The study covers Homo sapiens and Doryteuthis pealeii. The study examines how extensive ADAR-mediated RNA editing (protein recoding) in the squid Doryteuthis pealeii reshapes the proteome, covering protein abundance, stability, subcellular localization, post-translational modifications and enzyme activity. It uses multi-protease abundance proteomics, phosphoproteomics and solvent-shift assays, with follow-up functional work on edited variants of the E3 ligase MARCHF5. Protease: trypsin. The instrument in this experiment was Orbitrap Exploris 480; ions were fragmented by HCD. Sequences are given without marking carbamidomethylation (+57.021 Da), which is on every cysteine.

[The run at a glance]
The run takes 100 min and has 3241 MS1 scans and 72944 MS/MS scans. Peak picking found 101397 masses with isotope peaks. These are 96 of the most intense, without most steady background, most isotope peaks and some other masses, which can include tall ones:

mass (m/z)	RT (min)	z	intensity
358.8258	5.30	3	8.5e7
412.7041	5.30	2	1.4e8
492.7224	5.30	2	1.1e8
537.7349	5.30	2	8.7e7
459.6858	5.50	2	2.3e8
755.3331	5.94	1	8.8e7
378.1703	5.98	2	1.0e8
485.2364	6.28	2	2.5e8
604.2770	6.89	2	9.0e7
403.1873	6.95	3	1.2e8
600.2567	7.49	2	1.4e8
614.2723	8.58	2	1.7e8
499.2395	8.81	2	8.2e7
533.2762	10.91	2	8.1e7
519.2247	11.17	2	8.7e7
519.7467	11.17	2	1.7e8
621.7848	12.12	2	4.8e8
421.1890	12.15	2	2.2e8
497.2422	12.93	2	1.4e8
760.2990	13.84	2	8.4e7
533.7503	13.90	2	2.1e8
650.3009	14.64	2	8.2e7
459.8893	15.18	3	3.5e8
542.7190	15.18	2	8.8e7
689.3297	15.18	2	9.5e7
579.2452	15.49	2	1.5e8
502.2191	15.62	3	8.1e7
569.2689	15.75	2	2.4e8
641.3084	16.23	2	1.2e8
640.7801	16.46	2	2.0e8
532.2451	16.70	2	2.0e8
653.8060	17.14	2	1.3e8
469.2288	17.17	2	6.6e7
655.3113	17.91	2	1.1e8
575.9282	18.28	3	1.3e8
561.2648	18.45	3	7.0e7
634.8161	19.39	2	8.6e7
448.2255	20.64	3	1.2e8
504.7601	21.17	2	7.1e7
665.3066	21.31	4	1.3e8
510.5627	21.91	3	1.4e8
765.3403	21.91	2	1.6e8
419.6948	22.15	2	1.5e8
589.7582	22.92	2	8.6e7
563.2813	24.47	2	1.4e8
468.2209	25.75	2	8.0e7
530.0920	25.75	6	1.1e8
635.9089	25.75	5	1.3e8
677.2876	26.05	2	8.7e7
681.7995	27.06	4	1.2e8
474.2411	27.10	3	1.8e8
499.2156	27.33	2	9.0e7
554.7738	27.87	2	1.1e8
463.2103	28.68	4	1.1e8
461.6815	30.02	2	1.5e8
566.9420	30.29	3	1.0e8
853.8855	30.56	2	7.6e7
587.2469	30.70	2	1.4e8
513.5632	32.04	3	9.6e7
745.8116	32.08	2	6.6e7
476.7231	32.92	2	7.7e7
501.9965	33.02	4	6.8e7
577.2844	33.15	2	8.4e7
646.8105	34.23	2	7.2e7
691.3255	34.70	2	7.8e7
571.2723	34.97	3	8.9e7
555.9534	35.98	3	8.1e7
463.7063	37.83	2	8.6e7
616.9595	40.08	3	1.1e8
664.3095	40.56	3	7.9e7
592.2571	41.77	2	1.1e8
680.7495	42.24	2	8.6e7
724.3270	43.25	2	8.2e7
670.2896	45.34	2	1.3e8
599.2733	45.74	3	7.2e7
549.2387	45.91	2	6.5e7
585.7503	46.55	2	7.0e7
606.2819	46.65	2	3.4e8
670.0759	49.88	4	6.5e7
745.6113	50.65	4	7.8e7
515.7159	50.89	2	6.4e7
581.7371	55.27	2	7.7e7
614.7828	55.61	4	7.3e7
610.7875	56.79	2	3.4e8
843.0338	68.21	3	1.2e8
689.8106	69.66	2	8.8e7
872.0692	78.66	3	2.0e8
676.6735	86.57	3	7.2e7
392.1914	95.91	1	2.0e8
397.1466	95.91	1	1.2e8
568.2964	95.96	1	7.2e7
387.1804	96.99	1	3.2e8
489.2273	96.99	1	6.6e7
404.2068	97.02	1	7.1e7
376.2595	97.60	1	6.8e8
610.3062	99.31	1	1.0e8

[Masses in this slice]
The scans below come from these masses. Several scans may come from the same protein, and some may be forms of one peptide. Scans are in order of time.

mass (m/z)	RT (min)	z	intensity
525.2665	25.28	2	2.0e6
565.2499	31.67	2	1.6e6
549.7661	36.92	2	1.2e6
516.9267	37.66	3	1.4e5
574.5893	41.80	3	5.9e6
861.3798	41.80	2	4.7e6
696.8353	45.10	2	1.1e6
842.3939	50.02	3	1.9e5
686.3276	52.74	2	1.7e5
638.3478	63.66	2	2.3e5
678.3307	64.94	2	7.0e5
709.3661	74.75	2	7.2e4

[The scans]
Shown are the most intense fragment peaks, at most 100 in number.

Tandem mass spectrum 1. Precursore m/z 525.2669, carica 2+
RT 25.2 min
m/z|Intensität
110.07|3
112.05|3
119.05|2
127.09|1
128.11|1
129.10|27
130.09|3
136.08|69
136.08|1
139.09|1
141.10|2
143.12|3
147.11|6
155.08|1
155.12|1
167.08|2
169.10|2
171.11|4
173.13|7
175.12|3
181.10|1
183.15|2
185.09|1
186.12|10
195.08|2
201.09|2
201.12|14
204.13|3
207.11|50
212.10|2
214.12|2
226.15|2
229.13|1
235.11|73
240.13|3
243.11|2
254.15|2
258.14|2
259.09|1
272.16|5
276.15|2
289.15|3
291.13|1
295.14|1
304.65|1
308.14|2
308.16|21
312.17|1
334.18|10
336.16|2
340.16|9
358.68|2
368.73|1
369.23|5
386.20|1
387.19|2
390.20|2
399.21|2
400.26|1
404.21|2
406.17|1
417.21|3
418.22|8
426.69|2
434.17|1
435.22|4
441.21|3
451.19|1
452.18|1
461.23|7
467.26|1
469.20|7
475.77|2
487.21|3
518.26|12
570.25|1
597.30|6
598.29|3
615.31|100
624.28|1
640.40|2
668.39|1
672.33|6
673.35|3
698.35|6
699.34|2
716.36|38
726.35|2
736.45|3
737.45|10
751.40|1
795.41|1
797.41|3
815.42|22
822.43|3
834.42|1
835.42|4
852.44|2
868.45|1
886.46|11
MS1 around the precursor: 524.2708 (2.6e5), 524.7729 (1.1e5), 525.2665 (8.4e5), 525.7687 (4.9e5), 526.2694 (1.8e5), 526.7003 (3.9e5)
Proposed peptides:
* YAVTPGGQEK (very strong)
Fragment matches:
* 147.11 = y1
* 276.15 = y2
* 404.21 = y3
* 461.23 = y4
* 518.26 = y5
* 615.31 = y6
* 308.16 = y6(2+)
* 716.36 = y7
* 358.68 = y7(2+)
* 815.42 = y8
* 886.46 = y9
* 235.11 = b2
* 334.18 = b3
* 435.22 = b4
* 129.10 = y1-H2O
* 130.09 = y1-NH3
* 258.14 = y2-H2O
* 386.20 = y3-H2O
* 387.19 = y3-NH3
* 597.30 = y6-H2O
* 698.35 = y7-H2O
* 797.41 = y8-H2O
* 399.21 = y8-H2O(2+)
* 868.45 = y9-H2O
* 417.21 = b4-H2O
* 207.11 = a2
* 127.09 = int. PG-CO
* 143.12 = int. AV-CO
* 155.08 = int. PG
* 171.11 = int. AV
* 173.13 = int. VT-CO
* 201.12 = int. VT
* 212.10 = int. PGG
* 243.11 = int. GGQ
* 254.15 = int. AVT-H2O
* 272.16 = int. AVT
* 340.16 = int. PGGQ
* 469.20 = int. PGGQE
* 136.08 = imm Y

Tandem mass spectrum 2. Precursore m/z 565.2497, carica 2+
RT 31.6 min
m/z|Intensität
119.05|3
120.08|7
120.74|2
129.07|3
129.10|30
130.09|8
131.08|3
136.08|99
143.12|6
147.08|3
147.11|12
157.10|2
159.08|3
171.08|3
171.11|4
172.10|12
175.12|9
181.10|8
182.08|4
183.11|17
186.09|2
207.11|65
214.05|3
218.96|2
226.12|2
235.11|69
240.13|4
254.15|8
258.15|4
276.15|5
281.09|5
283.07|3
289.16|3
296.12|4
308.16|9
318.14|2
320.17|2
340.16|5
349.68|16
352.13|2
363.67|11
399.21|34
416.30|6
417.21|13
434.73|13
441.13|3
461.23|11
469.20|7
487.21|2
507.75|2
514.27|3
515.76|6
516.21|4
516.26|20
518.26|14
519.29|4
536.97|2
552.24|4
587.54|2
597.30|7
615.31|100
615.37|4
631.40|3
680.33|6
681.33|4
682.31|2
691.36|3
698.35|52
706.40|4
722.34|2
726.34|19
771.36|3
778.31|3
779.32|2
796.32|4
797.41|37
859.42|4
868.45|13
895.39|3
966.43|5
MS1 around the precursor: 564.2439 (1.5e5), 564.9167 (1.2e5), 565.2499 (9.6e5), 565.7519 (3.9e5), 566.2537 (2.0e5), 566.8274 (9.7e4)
Relative to scan 1, this peptide measures about 79.97 Da heavier. The peaks in common include that scan's b2, y1, y2, y4, y5, y6 and y6(2+). Moved by the same mass: that scan's y7 to 796.32, y8 to 895.39, y9 to 966.43.
Proposed peptides:
* YAVT(+79.97)PGGQEK (very strong)
Fragment matches:
* 147.11 = y1
* 276.15 = y2
* 461.23 = y4
* 518.26 = y5
* 615.31 = y6
* 308.16 = y6(2+)
* 796.32 = y7
* 895.39 = y8
* 966.43 = y9
* 235.11 = b2
* 129.10 = y1-H2O
* 130.09 = y1-NH3
* 258.15 = y2-H2O
* 597.30 = y6-H2O
* 698.35 = y7-H3PO4
* 778.31 = y7-H2O
* 349.68 = y7-H3PO4(2+)
* 797.41 = y8-H3PO4
* 399.21 = y8-H3PO4(2+)
* 868.45 = y9-H3PO4
* 434.73 = y9-H3PO4(2+)
* 417.21 = b4-H3PO4
* 514.27 = b5-H3PO4
* 207.11 = a2
* 516.26 = parent-H3PO4(2+)
* 143.12 = int. AV-CO
* 171.11 = int. AV
* 186.09 = int. GQ
* 281.09 = int. VT(+79.97)
* 340.16 = int. PGGQ
* 469.20 = int. PGGQE
* 136.08 = imm Y

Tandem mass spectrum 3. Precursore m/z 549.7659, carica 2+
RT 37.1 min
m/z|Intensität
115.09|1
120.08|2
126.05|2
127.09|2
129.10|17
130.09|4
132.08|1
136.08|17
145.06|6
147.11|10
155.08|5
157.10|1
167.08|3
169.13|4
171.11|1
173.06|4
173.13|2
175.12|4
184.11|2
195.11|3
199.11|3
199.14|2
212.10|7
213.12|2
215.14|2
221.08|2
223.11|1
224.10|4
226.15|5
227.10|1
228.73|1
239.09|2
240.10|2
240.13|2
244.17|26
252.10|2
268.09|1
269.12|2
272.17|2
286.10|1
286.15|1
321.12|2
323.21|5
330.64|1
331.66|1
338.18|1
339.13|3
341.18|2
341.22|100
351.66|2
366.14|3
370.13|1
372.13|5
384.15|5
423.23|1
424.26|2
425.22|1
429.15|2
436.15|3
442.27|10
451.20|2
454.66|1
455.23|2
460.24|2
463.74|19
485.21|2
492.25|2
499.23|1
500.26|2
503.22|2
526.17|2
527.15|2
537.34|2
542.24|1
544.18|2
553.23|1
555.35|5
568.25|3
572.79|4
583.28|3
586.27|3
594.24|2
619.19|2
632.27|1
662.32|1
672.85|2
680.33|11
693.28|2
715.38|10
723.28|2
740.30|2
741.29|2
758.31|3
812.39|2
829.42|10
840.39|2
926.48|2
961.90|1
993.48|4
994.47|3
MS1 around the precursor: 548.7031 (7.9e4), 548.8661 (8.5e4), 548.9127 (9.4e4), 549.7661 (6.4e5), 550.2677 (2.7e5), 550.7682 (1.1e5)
Proposed peptides:
* DGPNCLTPPK (very strong)
Fragment matches:
* 147.11 = y1
* 244.17 = y2
* 341.22 = y3
* 442.27 = y4
* 555.35 = y5
* 715.38 = y6
* 829.42 = y7
* 926.48 = y8
* 463.74 = y8(2+)
* 492.25 = y9(2+)
* 173.06 = b2
* 384.15 = b4
* 544.18 = b5
* 758.31 = b7
* 129.10 = y1-H2O
* 130.09 = y1-NH3
* 226.15 = y2-H2O
* 323.21 = y3-H2O
* 424.26 = y4-H2O
* 537.34 = y5-H2O
* 812.39 = y7-NH3
* 455.23 = y8-NH3(2+)
* 252.10 = b3-H2O
* 366.14 = b4-H2O
* 526.17 = b5-H2O
* 527.15 = b5-NH3
* 740.30 = b7-H2O
* 741.29 = b7-NH3
* 145.06 = a2
* 127.09 = int. GP-CO
* 155.08 = int. GP
* 171.11 = int. TP-CO
* 184.11 = int. PN-CO
* 195.11 = int. PP
* 199.11 = int. TP
* 212.10 = int. PN
* 215.14 = int. LT
* 269.12 = int. GPN
* 372.13 = int. PNC
* 429.15 = int. GPNC
* 485.21 = int. PNCL
* 586.27 = int. PNCLT

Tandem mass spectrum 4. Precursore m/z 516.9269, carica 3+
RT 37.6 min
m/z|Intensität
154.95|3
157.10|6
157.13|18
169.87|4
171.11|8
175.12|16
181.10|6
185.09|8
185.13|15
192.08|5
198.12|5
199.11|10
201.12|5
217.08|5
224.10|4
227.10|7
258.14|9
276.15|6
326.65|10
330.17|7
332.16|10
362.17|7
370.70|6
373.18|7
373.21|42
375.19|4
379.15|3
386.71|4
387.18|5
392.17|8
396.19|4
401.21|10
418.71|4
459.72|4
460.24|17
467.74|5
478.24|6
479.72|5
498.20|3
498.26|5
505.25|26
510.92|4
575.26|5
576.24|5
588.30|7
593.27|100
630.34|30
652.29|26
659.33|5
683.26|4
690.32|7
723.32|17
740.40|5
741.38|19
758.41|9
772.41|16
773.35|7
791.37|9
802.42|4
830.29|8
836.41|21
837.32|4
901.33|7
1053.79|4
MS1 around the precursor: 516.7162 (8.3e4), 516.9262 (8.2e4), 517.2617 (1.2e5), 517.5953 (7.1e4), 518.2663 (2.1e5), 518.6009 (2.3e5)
Proposed peptides:
* RYGTDPTQGLSPEK (very strong)
Fragment matches:
* 276.15 = y2
* 373.21 = y3
* 460.24 = y4
* 630.34 = y6
* 758.41 = y7
* 478.24 = b4
* 593.27 = b5
* 690.32 = b6
* 791.37 = b7
* 396.19 = b7(2+)
* 258.14 = y2-H2O
* 740.40 = y7-H2O
* 741.38 = y7-NH3
* 370.70 = y7-H2O(2+)
* 575.26 = b5-H2O
* 576.24 = b5-NH3
* 773.35 = b7-H2O
* 387.18 = b7-H2O(2+)
* 479.72 = b9-H2O(2+)
* 510.92 = parent-H2O(3+)
* 157.10 = int. SP-CO
* 171.11 = int. GL
* 181.10 = int. PT-H2O
* 185.09 = int. SP
* 199.11 = int. PT
* 201.12 = int. LS
* 217.08 = int. TD
* 227.10 = int. PE

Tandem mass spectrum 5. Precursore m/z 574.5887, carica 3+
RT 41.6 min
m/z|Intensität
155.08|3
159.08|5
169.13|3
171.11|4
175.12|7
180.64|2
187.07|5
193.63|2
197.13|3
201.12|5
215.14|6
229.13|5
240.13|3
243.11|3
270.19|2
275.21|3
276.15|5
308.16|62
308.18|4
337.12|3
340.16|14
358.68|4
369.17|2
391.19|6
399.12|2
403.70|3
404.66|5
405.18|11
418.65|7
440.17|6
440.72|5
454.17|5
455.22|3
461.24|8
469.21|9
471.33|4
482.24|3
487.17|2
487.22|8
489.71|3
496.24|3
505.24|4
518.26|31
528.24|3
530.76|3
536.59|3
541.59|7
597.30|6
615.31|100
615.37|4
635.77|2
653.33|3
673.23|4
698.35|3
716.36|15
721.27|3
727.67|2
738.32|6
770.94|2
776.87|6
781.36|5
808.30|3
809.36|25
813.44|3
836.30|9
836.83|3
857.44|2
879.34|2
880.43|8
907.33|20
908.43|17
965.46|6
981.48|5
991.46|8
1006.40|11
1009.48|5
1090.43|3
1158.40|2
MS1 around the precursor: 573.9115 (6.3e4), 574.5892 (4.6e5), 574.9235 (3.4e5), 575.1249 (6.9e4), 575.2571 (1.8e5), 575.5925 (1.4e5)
Compared with scan 2, the neutral mass is about 592.26 Da heavier. Shared peaks include that scan's y2, y4, y5, y6 and y6(2+).
Proposed peptides:
* ADS(+79.97)YRYAVTPGGQEK (very strong)
Fragment matches:
* 276.15 = y2
* 461.24 = y4
* 518.26 = y5
* 615.31 = y6
* 308.16 = y6(2+)
* 716.36 = y7
* 358.68 = y7(2+)
* 187.07 = b2
* 673.23 = b5
* 337.12 = b5(2+)
* 836.30 = b6
* 418.65 = b6(2+)
* 907.33 = b7
* 454.17 = b7(2+)
* 1006.40 = b8
* 597.30 = y6-H2O
* 698.35 = y7-H2O
* 776.87 = y14-H3PO4(2+)
* 738.32 = b6-H3PO4
* 809.36 = b7-H3PO4
* 405.18 = b7-H3PO4(2+)
* 908.43 = b8-H3PO4
* 1009.48 = b9-H3PO4
* 1090.43 = b9-NH3
* 505.24 = b9-H3PO4(2+)
* 159.08 = a2
* 808.30 = a6
* 879.34 = a7
* 155.08 = int. PG
* 171.11 = int. AV
* 201.12 = int. VT
* 243.11 = int. GGQ
* 340.16 = int. PGGQ
* 469.21 = int. PGGQE
* 487.17 = int. S(+79.97)YR

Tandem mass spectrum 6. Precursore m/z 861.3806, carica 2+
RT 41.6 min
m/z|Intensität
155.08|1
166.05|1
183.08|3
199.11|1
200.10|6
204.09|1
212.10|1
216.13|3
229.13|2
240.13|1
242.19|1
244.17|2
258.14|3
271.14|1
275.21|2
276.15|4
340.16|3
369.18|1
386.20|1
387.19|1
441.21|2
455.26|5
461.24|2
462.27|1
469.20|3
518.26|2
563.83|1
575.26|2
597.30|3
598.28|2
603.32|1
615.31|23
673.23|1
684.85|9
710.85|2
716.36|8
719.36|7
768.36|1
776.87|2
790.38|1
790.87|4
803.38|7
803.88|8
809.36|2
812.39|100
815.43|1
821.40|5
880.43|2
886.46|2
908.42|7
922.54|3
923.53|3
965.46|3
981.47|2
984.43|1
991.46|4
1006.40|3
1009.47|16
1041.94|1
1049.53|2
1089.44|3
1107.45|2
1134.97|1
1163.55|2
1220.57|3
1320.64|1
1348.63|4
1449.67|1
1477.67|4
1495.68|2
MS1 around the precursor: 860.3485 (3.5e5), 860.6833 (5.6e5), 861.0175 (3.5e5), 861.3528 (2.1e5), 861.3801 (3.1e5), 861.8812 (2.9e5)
Same neutral mass as scan 5, in a different charge state and at about the same time. The peaks in common include scan 5's b5, b8, y2, y4, y5, y6 and y7.
Proposed peptides:
* ADS(+79.97)YRYAVTPGGQEK (very strong)
Fragment matches:
* 276.15 = y2
* 461.24 = y4
* 518.26 = y5
* 615.31 = y6
* 716.36 = y7
* 815.43 = y8
* 886.46 = y9
* 1049.53 = y10
* 603.32 = y11(2+)
* 684.85 = y12(2+)
* 768.36 = y13(2+)
* 673.23 = b5
* 1006.40 = b8
* 1107.45 = b9
* 258.14 = y2-H2O
* 386.20 = y3-H2O
* 387.19 = y3-NH3
* 597.30 = y6-H2O
* 598.28 = y6-NH3
* 719.36 = y13-H3PO4(2+)
* 776.87 = y14-H3PO4(2+)
* 575.26 = b5-H3PO4
* 809.36 = b7-H3PO4
* 908.42 = b8-H3PO4
* 1009.47 = b9-H3PO4
* 1089.44 = b9-H2O
* 1163.55 = b11-H3PO4
* 1220.57 = b12-H3PO4
* 1348.63 = b13-H3PO4
* 1477.67 = b14-H3PO4
* 812.39 = parent-H3PO4(2+)
* 155.08 = int. PG
* 199.11 = int. TP
* 212.10 = int. PGG
* 340.16 = int. PGGQ
* 469.20 = int. PGGQE

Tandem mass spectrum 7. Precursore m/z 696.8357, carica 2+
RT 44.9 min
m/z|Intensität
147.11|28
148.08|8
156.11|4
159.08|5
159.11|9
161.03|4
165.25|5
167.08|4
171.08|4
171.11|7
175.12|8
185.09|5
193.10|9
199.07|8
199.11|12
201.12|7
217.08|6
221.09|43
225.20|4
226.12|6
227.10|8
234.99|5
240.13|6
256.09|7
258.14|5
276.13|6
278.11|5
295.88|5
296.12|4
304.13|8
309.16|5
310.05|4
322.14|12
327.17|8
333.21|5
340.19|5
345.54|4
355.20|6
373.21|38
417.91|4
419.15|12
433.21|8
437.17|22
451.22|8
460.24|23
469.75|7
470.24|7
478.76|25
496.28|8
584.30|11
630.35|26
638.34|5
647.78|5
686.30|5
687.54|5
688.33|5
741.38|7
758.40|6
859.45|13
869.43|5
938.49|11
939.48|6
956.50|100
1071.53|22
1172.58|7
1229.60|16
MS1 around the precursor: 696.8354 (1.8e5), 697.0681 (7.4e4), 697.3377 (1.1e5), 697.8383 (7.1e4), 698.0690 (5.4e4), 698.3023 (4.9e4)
Compared with scan 4, this peptide measures about 156.10 Da lighter. Shared peaks include that scan's y3, y4, y6 and y7. Moved by the same mass: scan 4's b4 to 322.14 (b3 here), b5 to 437.17 (b4 here).
Proposed peptides:
* YGTDPTQGLSPEK (very strong)
Fragment matches:
* 147.11 = y1
* 373.21 = y3
* 460.24 = y4
* 630.35 = y6
* 758.40 = y7
* 859.45 = y8
* 956.50 = y9
* 478.76 = y9(2+)
* 1071.53 = y10
* 1172.58 = y11
* 1229.60 = y12
* 221.09 = b2
* 322.14 = b3
* 437.17 = b4
* 258.14 = y2-H2O
* 355.20 = y3-H2O
* 741.38 = y7-NH3
* 938.49 = y9-H2O
* 939.48 = y9-NH3
* 469.75 = y9-H2O(2+)
* 470.24 = y9-NH3(2+)
* 304.13 = b3-H2O
* 419.15 = b4-H2O
* 193.10 = a2
* 159.08 = int. GT
* 167.08 = int. SP-H2O
* 171.11 = int. GL
* 185.09 = int. SP
* 199.07 = int. TD-H2O
* 199.11 = int. PT
* 201.12 = int. LS
* 217.08 = int. TD
* 227.10 = int. PE
* 309.16 = int. PTQ-H2O
* 327.17 = int. PTQ
* 584.30 = int. PTQGLS

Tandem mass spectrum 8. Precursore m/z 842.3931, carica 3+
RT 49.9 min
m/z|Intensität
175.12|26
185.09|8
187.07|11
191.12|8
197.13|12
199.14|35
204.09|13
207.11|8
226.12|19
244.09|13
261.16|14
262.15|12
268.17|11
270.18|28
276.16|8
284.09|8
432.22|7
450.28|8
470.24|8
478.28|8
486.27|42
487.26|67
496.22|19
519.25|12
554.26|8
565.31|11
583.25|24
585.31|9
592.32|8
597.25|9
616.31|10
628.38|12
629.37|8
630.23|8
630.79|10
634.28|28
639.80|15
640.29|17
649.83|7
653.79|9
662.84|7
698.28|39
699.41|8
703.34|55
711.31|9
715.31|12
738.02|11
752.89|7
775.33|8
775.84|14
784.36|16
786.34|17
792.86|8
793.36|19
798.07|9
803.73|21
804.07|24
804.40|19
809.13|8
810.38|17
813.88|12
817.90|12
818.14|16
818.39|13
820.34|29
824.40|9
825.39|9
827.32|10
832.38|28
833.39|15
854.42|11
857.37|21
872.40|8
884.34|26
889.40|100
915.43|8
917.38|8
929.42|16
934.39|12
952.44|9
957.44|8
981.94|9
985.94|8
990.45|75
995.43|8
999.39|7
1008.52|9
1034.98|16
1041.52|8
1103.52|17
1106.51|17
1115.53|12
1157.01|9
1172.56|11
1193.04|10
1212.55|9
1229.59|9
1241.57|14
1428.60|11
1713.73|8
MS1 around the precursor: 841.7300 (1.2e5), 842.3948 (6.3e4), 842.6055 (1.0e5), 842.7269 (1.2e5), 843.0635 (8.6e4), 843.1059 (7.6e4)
Proposed peptides:
* VVAAHSFKVDNSS(+79.97)LTGESEPQSR (moderate)
* VVAAHSFKVDNS(+79.97)SLTGESEPQSR (very weak)
Too few site-determining ions to place the modification firmly.
Fragment matches (first sequence):
* 175.12 = y1
* 262.15 = y2
* 487.26 = y4
* 616.31 = y5
* 703.34 = y6
* 832.38 = y7
* 889.40 = y8
* 990.45 = y9
* 1103.52 = y10
* 199.14 = b2
* 270.18 = b3
* 478.28 = b5
* 565.31 = b6
* 470.24 = y4-NH3
* 1172.56 = y11-H3PO4
* 662.84 = b13-H3PO4(2+)
* 810.38 = b15-NH3(2+)
* 450.28 = a5

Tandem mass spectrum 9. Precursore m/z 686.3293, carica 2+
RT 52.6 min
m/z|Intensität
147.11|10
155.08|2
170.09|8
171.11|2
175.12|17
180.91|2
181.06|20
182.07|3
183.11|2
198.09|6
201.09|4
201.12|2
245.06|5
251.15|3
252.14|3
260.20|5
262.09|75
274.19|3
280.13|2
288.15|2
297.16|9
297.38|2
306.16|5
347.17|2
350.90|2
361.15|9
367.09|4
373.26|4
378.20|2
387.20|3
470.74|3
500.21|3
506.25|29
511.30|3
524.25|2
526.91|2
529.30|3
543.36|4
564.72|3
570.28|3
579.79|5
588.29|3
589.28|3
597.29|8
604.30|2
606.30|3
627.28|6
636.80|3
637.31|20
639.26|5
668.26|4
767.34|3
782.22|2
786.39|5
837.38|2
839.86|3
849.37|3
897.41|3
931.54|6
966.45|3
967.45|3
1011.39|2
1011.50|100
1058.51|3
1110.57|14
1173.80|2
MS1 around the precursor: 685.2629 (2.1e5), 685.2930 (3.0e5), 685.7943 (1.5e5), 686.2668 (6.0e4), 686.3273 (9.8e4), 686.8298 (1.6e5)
Proposed peptides:
* NM(+15.99)VPQY(+79.97)AVVVR (very strong)
Fragment matches:
* 175.12 = y1
* 274.19 = y2
* 373.26 = y3
* 543.36 = y5
* 786.39 = y6
* 1011.50 = y8
* 506.25 = y8(2+)
* 1110.57 = y9
* 262.09 = b2
* 361.15 = b3
* 198.09 = b2-CH4SO
* 245.06 = b2-NH3
* 297.16 = b3-CH4SO
* 171.11 = int. AV

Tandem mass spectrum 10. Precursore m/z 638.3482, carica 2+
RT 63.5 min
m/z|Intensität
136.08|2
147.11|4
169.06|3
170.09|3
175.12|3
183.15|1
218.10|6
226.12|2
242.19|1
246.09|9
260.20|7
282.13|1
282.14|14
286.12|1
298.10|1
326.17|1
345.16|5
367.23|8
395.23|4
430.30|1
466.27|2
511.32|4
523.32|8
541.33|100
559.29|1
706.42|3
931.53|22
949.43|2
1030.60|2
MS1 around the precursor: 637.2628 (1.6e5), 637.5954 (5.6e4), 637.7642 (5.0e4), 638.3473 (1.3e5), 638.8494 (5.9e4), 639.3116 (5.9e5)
Proposed peptides:
* NMVPQYAVVVR (moderate)
Fragment matches:
* 175.12 = y1
* 706.42 = y6
* 931.53 = y8
* 466.27 = y8(2+)
* 1030.60 = y9
* 246.09 = b2
* 345.16 = b3
* 218.10 = a2
* 559.29 = int. PQYAV
* 136.08 = imm Y

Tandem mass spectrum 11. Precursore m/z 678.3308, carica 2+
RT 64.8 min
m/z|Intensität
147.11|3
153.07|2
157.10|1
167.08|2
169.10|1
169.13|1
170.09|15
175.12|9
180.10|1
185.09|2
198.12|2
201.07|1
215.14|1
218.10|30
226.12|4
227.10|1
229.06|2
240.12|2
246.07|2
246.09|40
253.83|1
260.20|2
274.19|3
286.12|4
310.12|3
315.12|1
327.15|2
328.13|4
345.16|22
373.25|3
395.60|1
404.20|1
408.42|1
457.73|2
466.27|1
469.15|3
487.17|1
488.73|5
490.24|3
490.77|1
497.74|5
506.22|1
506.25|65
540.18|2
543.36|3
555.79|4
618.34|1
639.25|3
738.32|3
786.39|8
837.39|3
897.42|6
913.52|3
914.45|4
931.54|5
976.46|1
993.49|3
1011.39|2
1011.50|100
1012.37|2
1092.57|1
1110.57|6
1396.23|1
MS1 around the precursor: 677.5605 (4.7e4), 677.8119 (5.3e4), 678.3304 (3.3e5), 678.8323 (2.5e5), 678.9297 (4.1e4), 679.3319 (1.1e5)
Compared with scan 9, the neutral mass is about 16.00 Da lighter. Shared peaks include scan 9's y1, y2, y3, y5, y6, y8, y8(2+) and y9. Shifted by that mass: scan 9's b2 to 246.09, b3 to 345.16.
Proposed peptides:
* NMVPQY(+79.97)AVVVR (very strong)
Fragment matches:
* 175.12 = y1
* 274.19 = y2
* 373.25 = y3
* 543.36 = y5
* 786.39 = y6
* 914.45 = y7
* 457.73 = y7(2+)
* 1011.50 = y8
* 506.25 = y8(2+)
* 1110.57 = y9
* 555.79 = y9(2+)
* 246.09 = b2
* 345.16 = b3
* 897.42 = y7-NH3
* 497.74 = y8-NH3(2+)
* 229.06 = b2-NH3
* 327.15 = b3-H2O
* 328.13 = b3-NH3
* 218.10 = a2
* 198.12 = int. PQ-CO
* 226.12 = int. PQ
* 469.15 = int. PQY(+79.97)
* 540.18 = int. PQY(+79.97)A
* 639.25 = int. PQY(+79.97)AV
* 738.32 = int. PQY(+79.97)AVV

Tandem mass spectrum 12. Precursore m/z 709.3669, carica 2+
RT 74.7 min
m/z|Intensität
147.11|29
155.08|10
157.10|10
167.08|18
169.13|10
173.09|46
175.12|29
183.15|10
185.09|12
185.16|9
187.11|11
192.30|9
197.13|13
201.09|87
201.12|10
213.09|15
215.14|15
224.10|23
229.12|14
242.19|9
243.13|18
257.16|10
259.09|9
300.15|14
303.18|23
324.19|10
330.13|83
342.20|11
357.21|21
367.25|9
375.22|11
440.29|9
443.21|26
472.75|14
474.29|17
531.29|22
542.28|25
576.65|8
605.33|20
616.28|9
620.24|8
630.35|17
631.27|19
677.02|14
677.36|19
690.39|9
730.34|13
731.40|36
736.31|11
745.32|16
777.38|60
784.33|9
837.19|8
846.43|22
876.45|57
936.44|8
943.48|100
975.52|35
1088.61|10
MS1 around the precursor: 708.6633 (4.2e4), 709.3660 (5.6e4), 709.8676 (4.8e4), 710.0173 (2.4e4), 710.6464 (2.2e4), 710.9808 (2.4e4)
Proposed peptides:
* AEELVVGDMVEVK (very strong)
Fragment matches:
* 147.11 = y1
* 375.22 = y3
* 474.29 = y4
* 605.33 = y5
* 777.38 = y7
* 876.45 = y8
* 975.52 = y9
* 1088.61 = y10
* 201.09 = b2
* 330.13 = b3
* 443.21 = b4
* 542.28 = b5
* 357.21 = y3-H2O
* 173.09 = a2
* 157.10 = int. VG
* 201.12 = int. VE-CO
* 215.14 = int. EL-CO
* 229.12 = int. VE
* 243.13 = int. EL
* 259.09 = int. EE
* 324.19 = int. ELV-H2O
* 342.20 = int. ELV

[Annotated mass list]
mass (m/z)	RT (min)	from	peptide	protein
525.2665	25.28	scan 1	YAVTPGGQEK	Sodium/potassium-transporting ATPase subunit alpha (A4LAB2)
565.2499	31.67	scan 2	YAVT(+79.97)PGGQEK	Sodium/potassium-transporting ATPase subunit alpha (A4LAB2)
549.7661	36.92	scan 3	DGPNCLTPPK	Sodium/potassium-transporting ATPase subunit alpha (A4LAB2)
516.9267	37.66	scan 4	RYGTDPTQGLSPEK	Sodium/potassium-transporting ATPase subunit alpha (A4LAB2)
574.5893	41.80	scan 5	ADS(+79.97)YRYAVTPGGQEK	Sodium/potassium-transporting ATPase subunit alpha (A4LAB2)
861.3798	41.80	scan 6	ADS(+79.97)YRYAVTPGGQEK	Sodium/potassium-transporting ATPase subunit alpha (A4LAB2)
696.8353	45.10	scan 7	YGTDPTQGLSPEK	Sodium/potassium-transporting ATPase subunit alpha (A4LAB2)
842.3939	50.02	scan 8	VVAAHSFKVDNSS(+79.97)LTGESEPQSR (site uncertain)	Sodium/potassium-transporting ATPase subunit alpha (A4LAB2)
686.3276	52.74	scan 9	NM(+15.99)VPQY(+79.97)AVVVR	Sodium/potassium-transporting ATPase subunit alpha (A4LAB2)
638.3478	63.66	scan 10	NMVPQYAVVVR (uncertain)	Sodium/potassium-transporting ATPase subunit alpha (A4LAB2), if the peptide is right
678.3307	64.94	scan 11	NMVPQY(+79.97)AVVVR	Sodium/potassium-transporting ATPase subunit alpha (A4LAB2)
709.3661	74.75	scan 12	AEELVVGDMVEVK	Sodium/potassium-transporting ATPase subunit alpha (A4LAB2)

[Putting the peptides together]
- Scans 1, 2, 3, 4, 5, 6, 7, 8, 9, 11 and 12: 8 peptides of Sodium/potassium-transporting ATPase subunit alpha (A4LAB2, Doryteuthis pealeii). These scans cover residues 14-28, 59-72, 80-89, 168-178, 187-199 and 210-232 of its 1028 residues. Scan 10 may belong here too.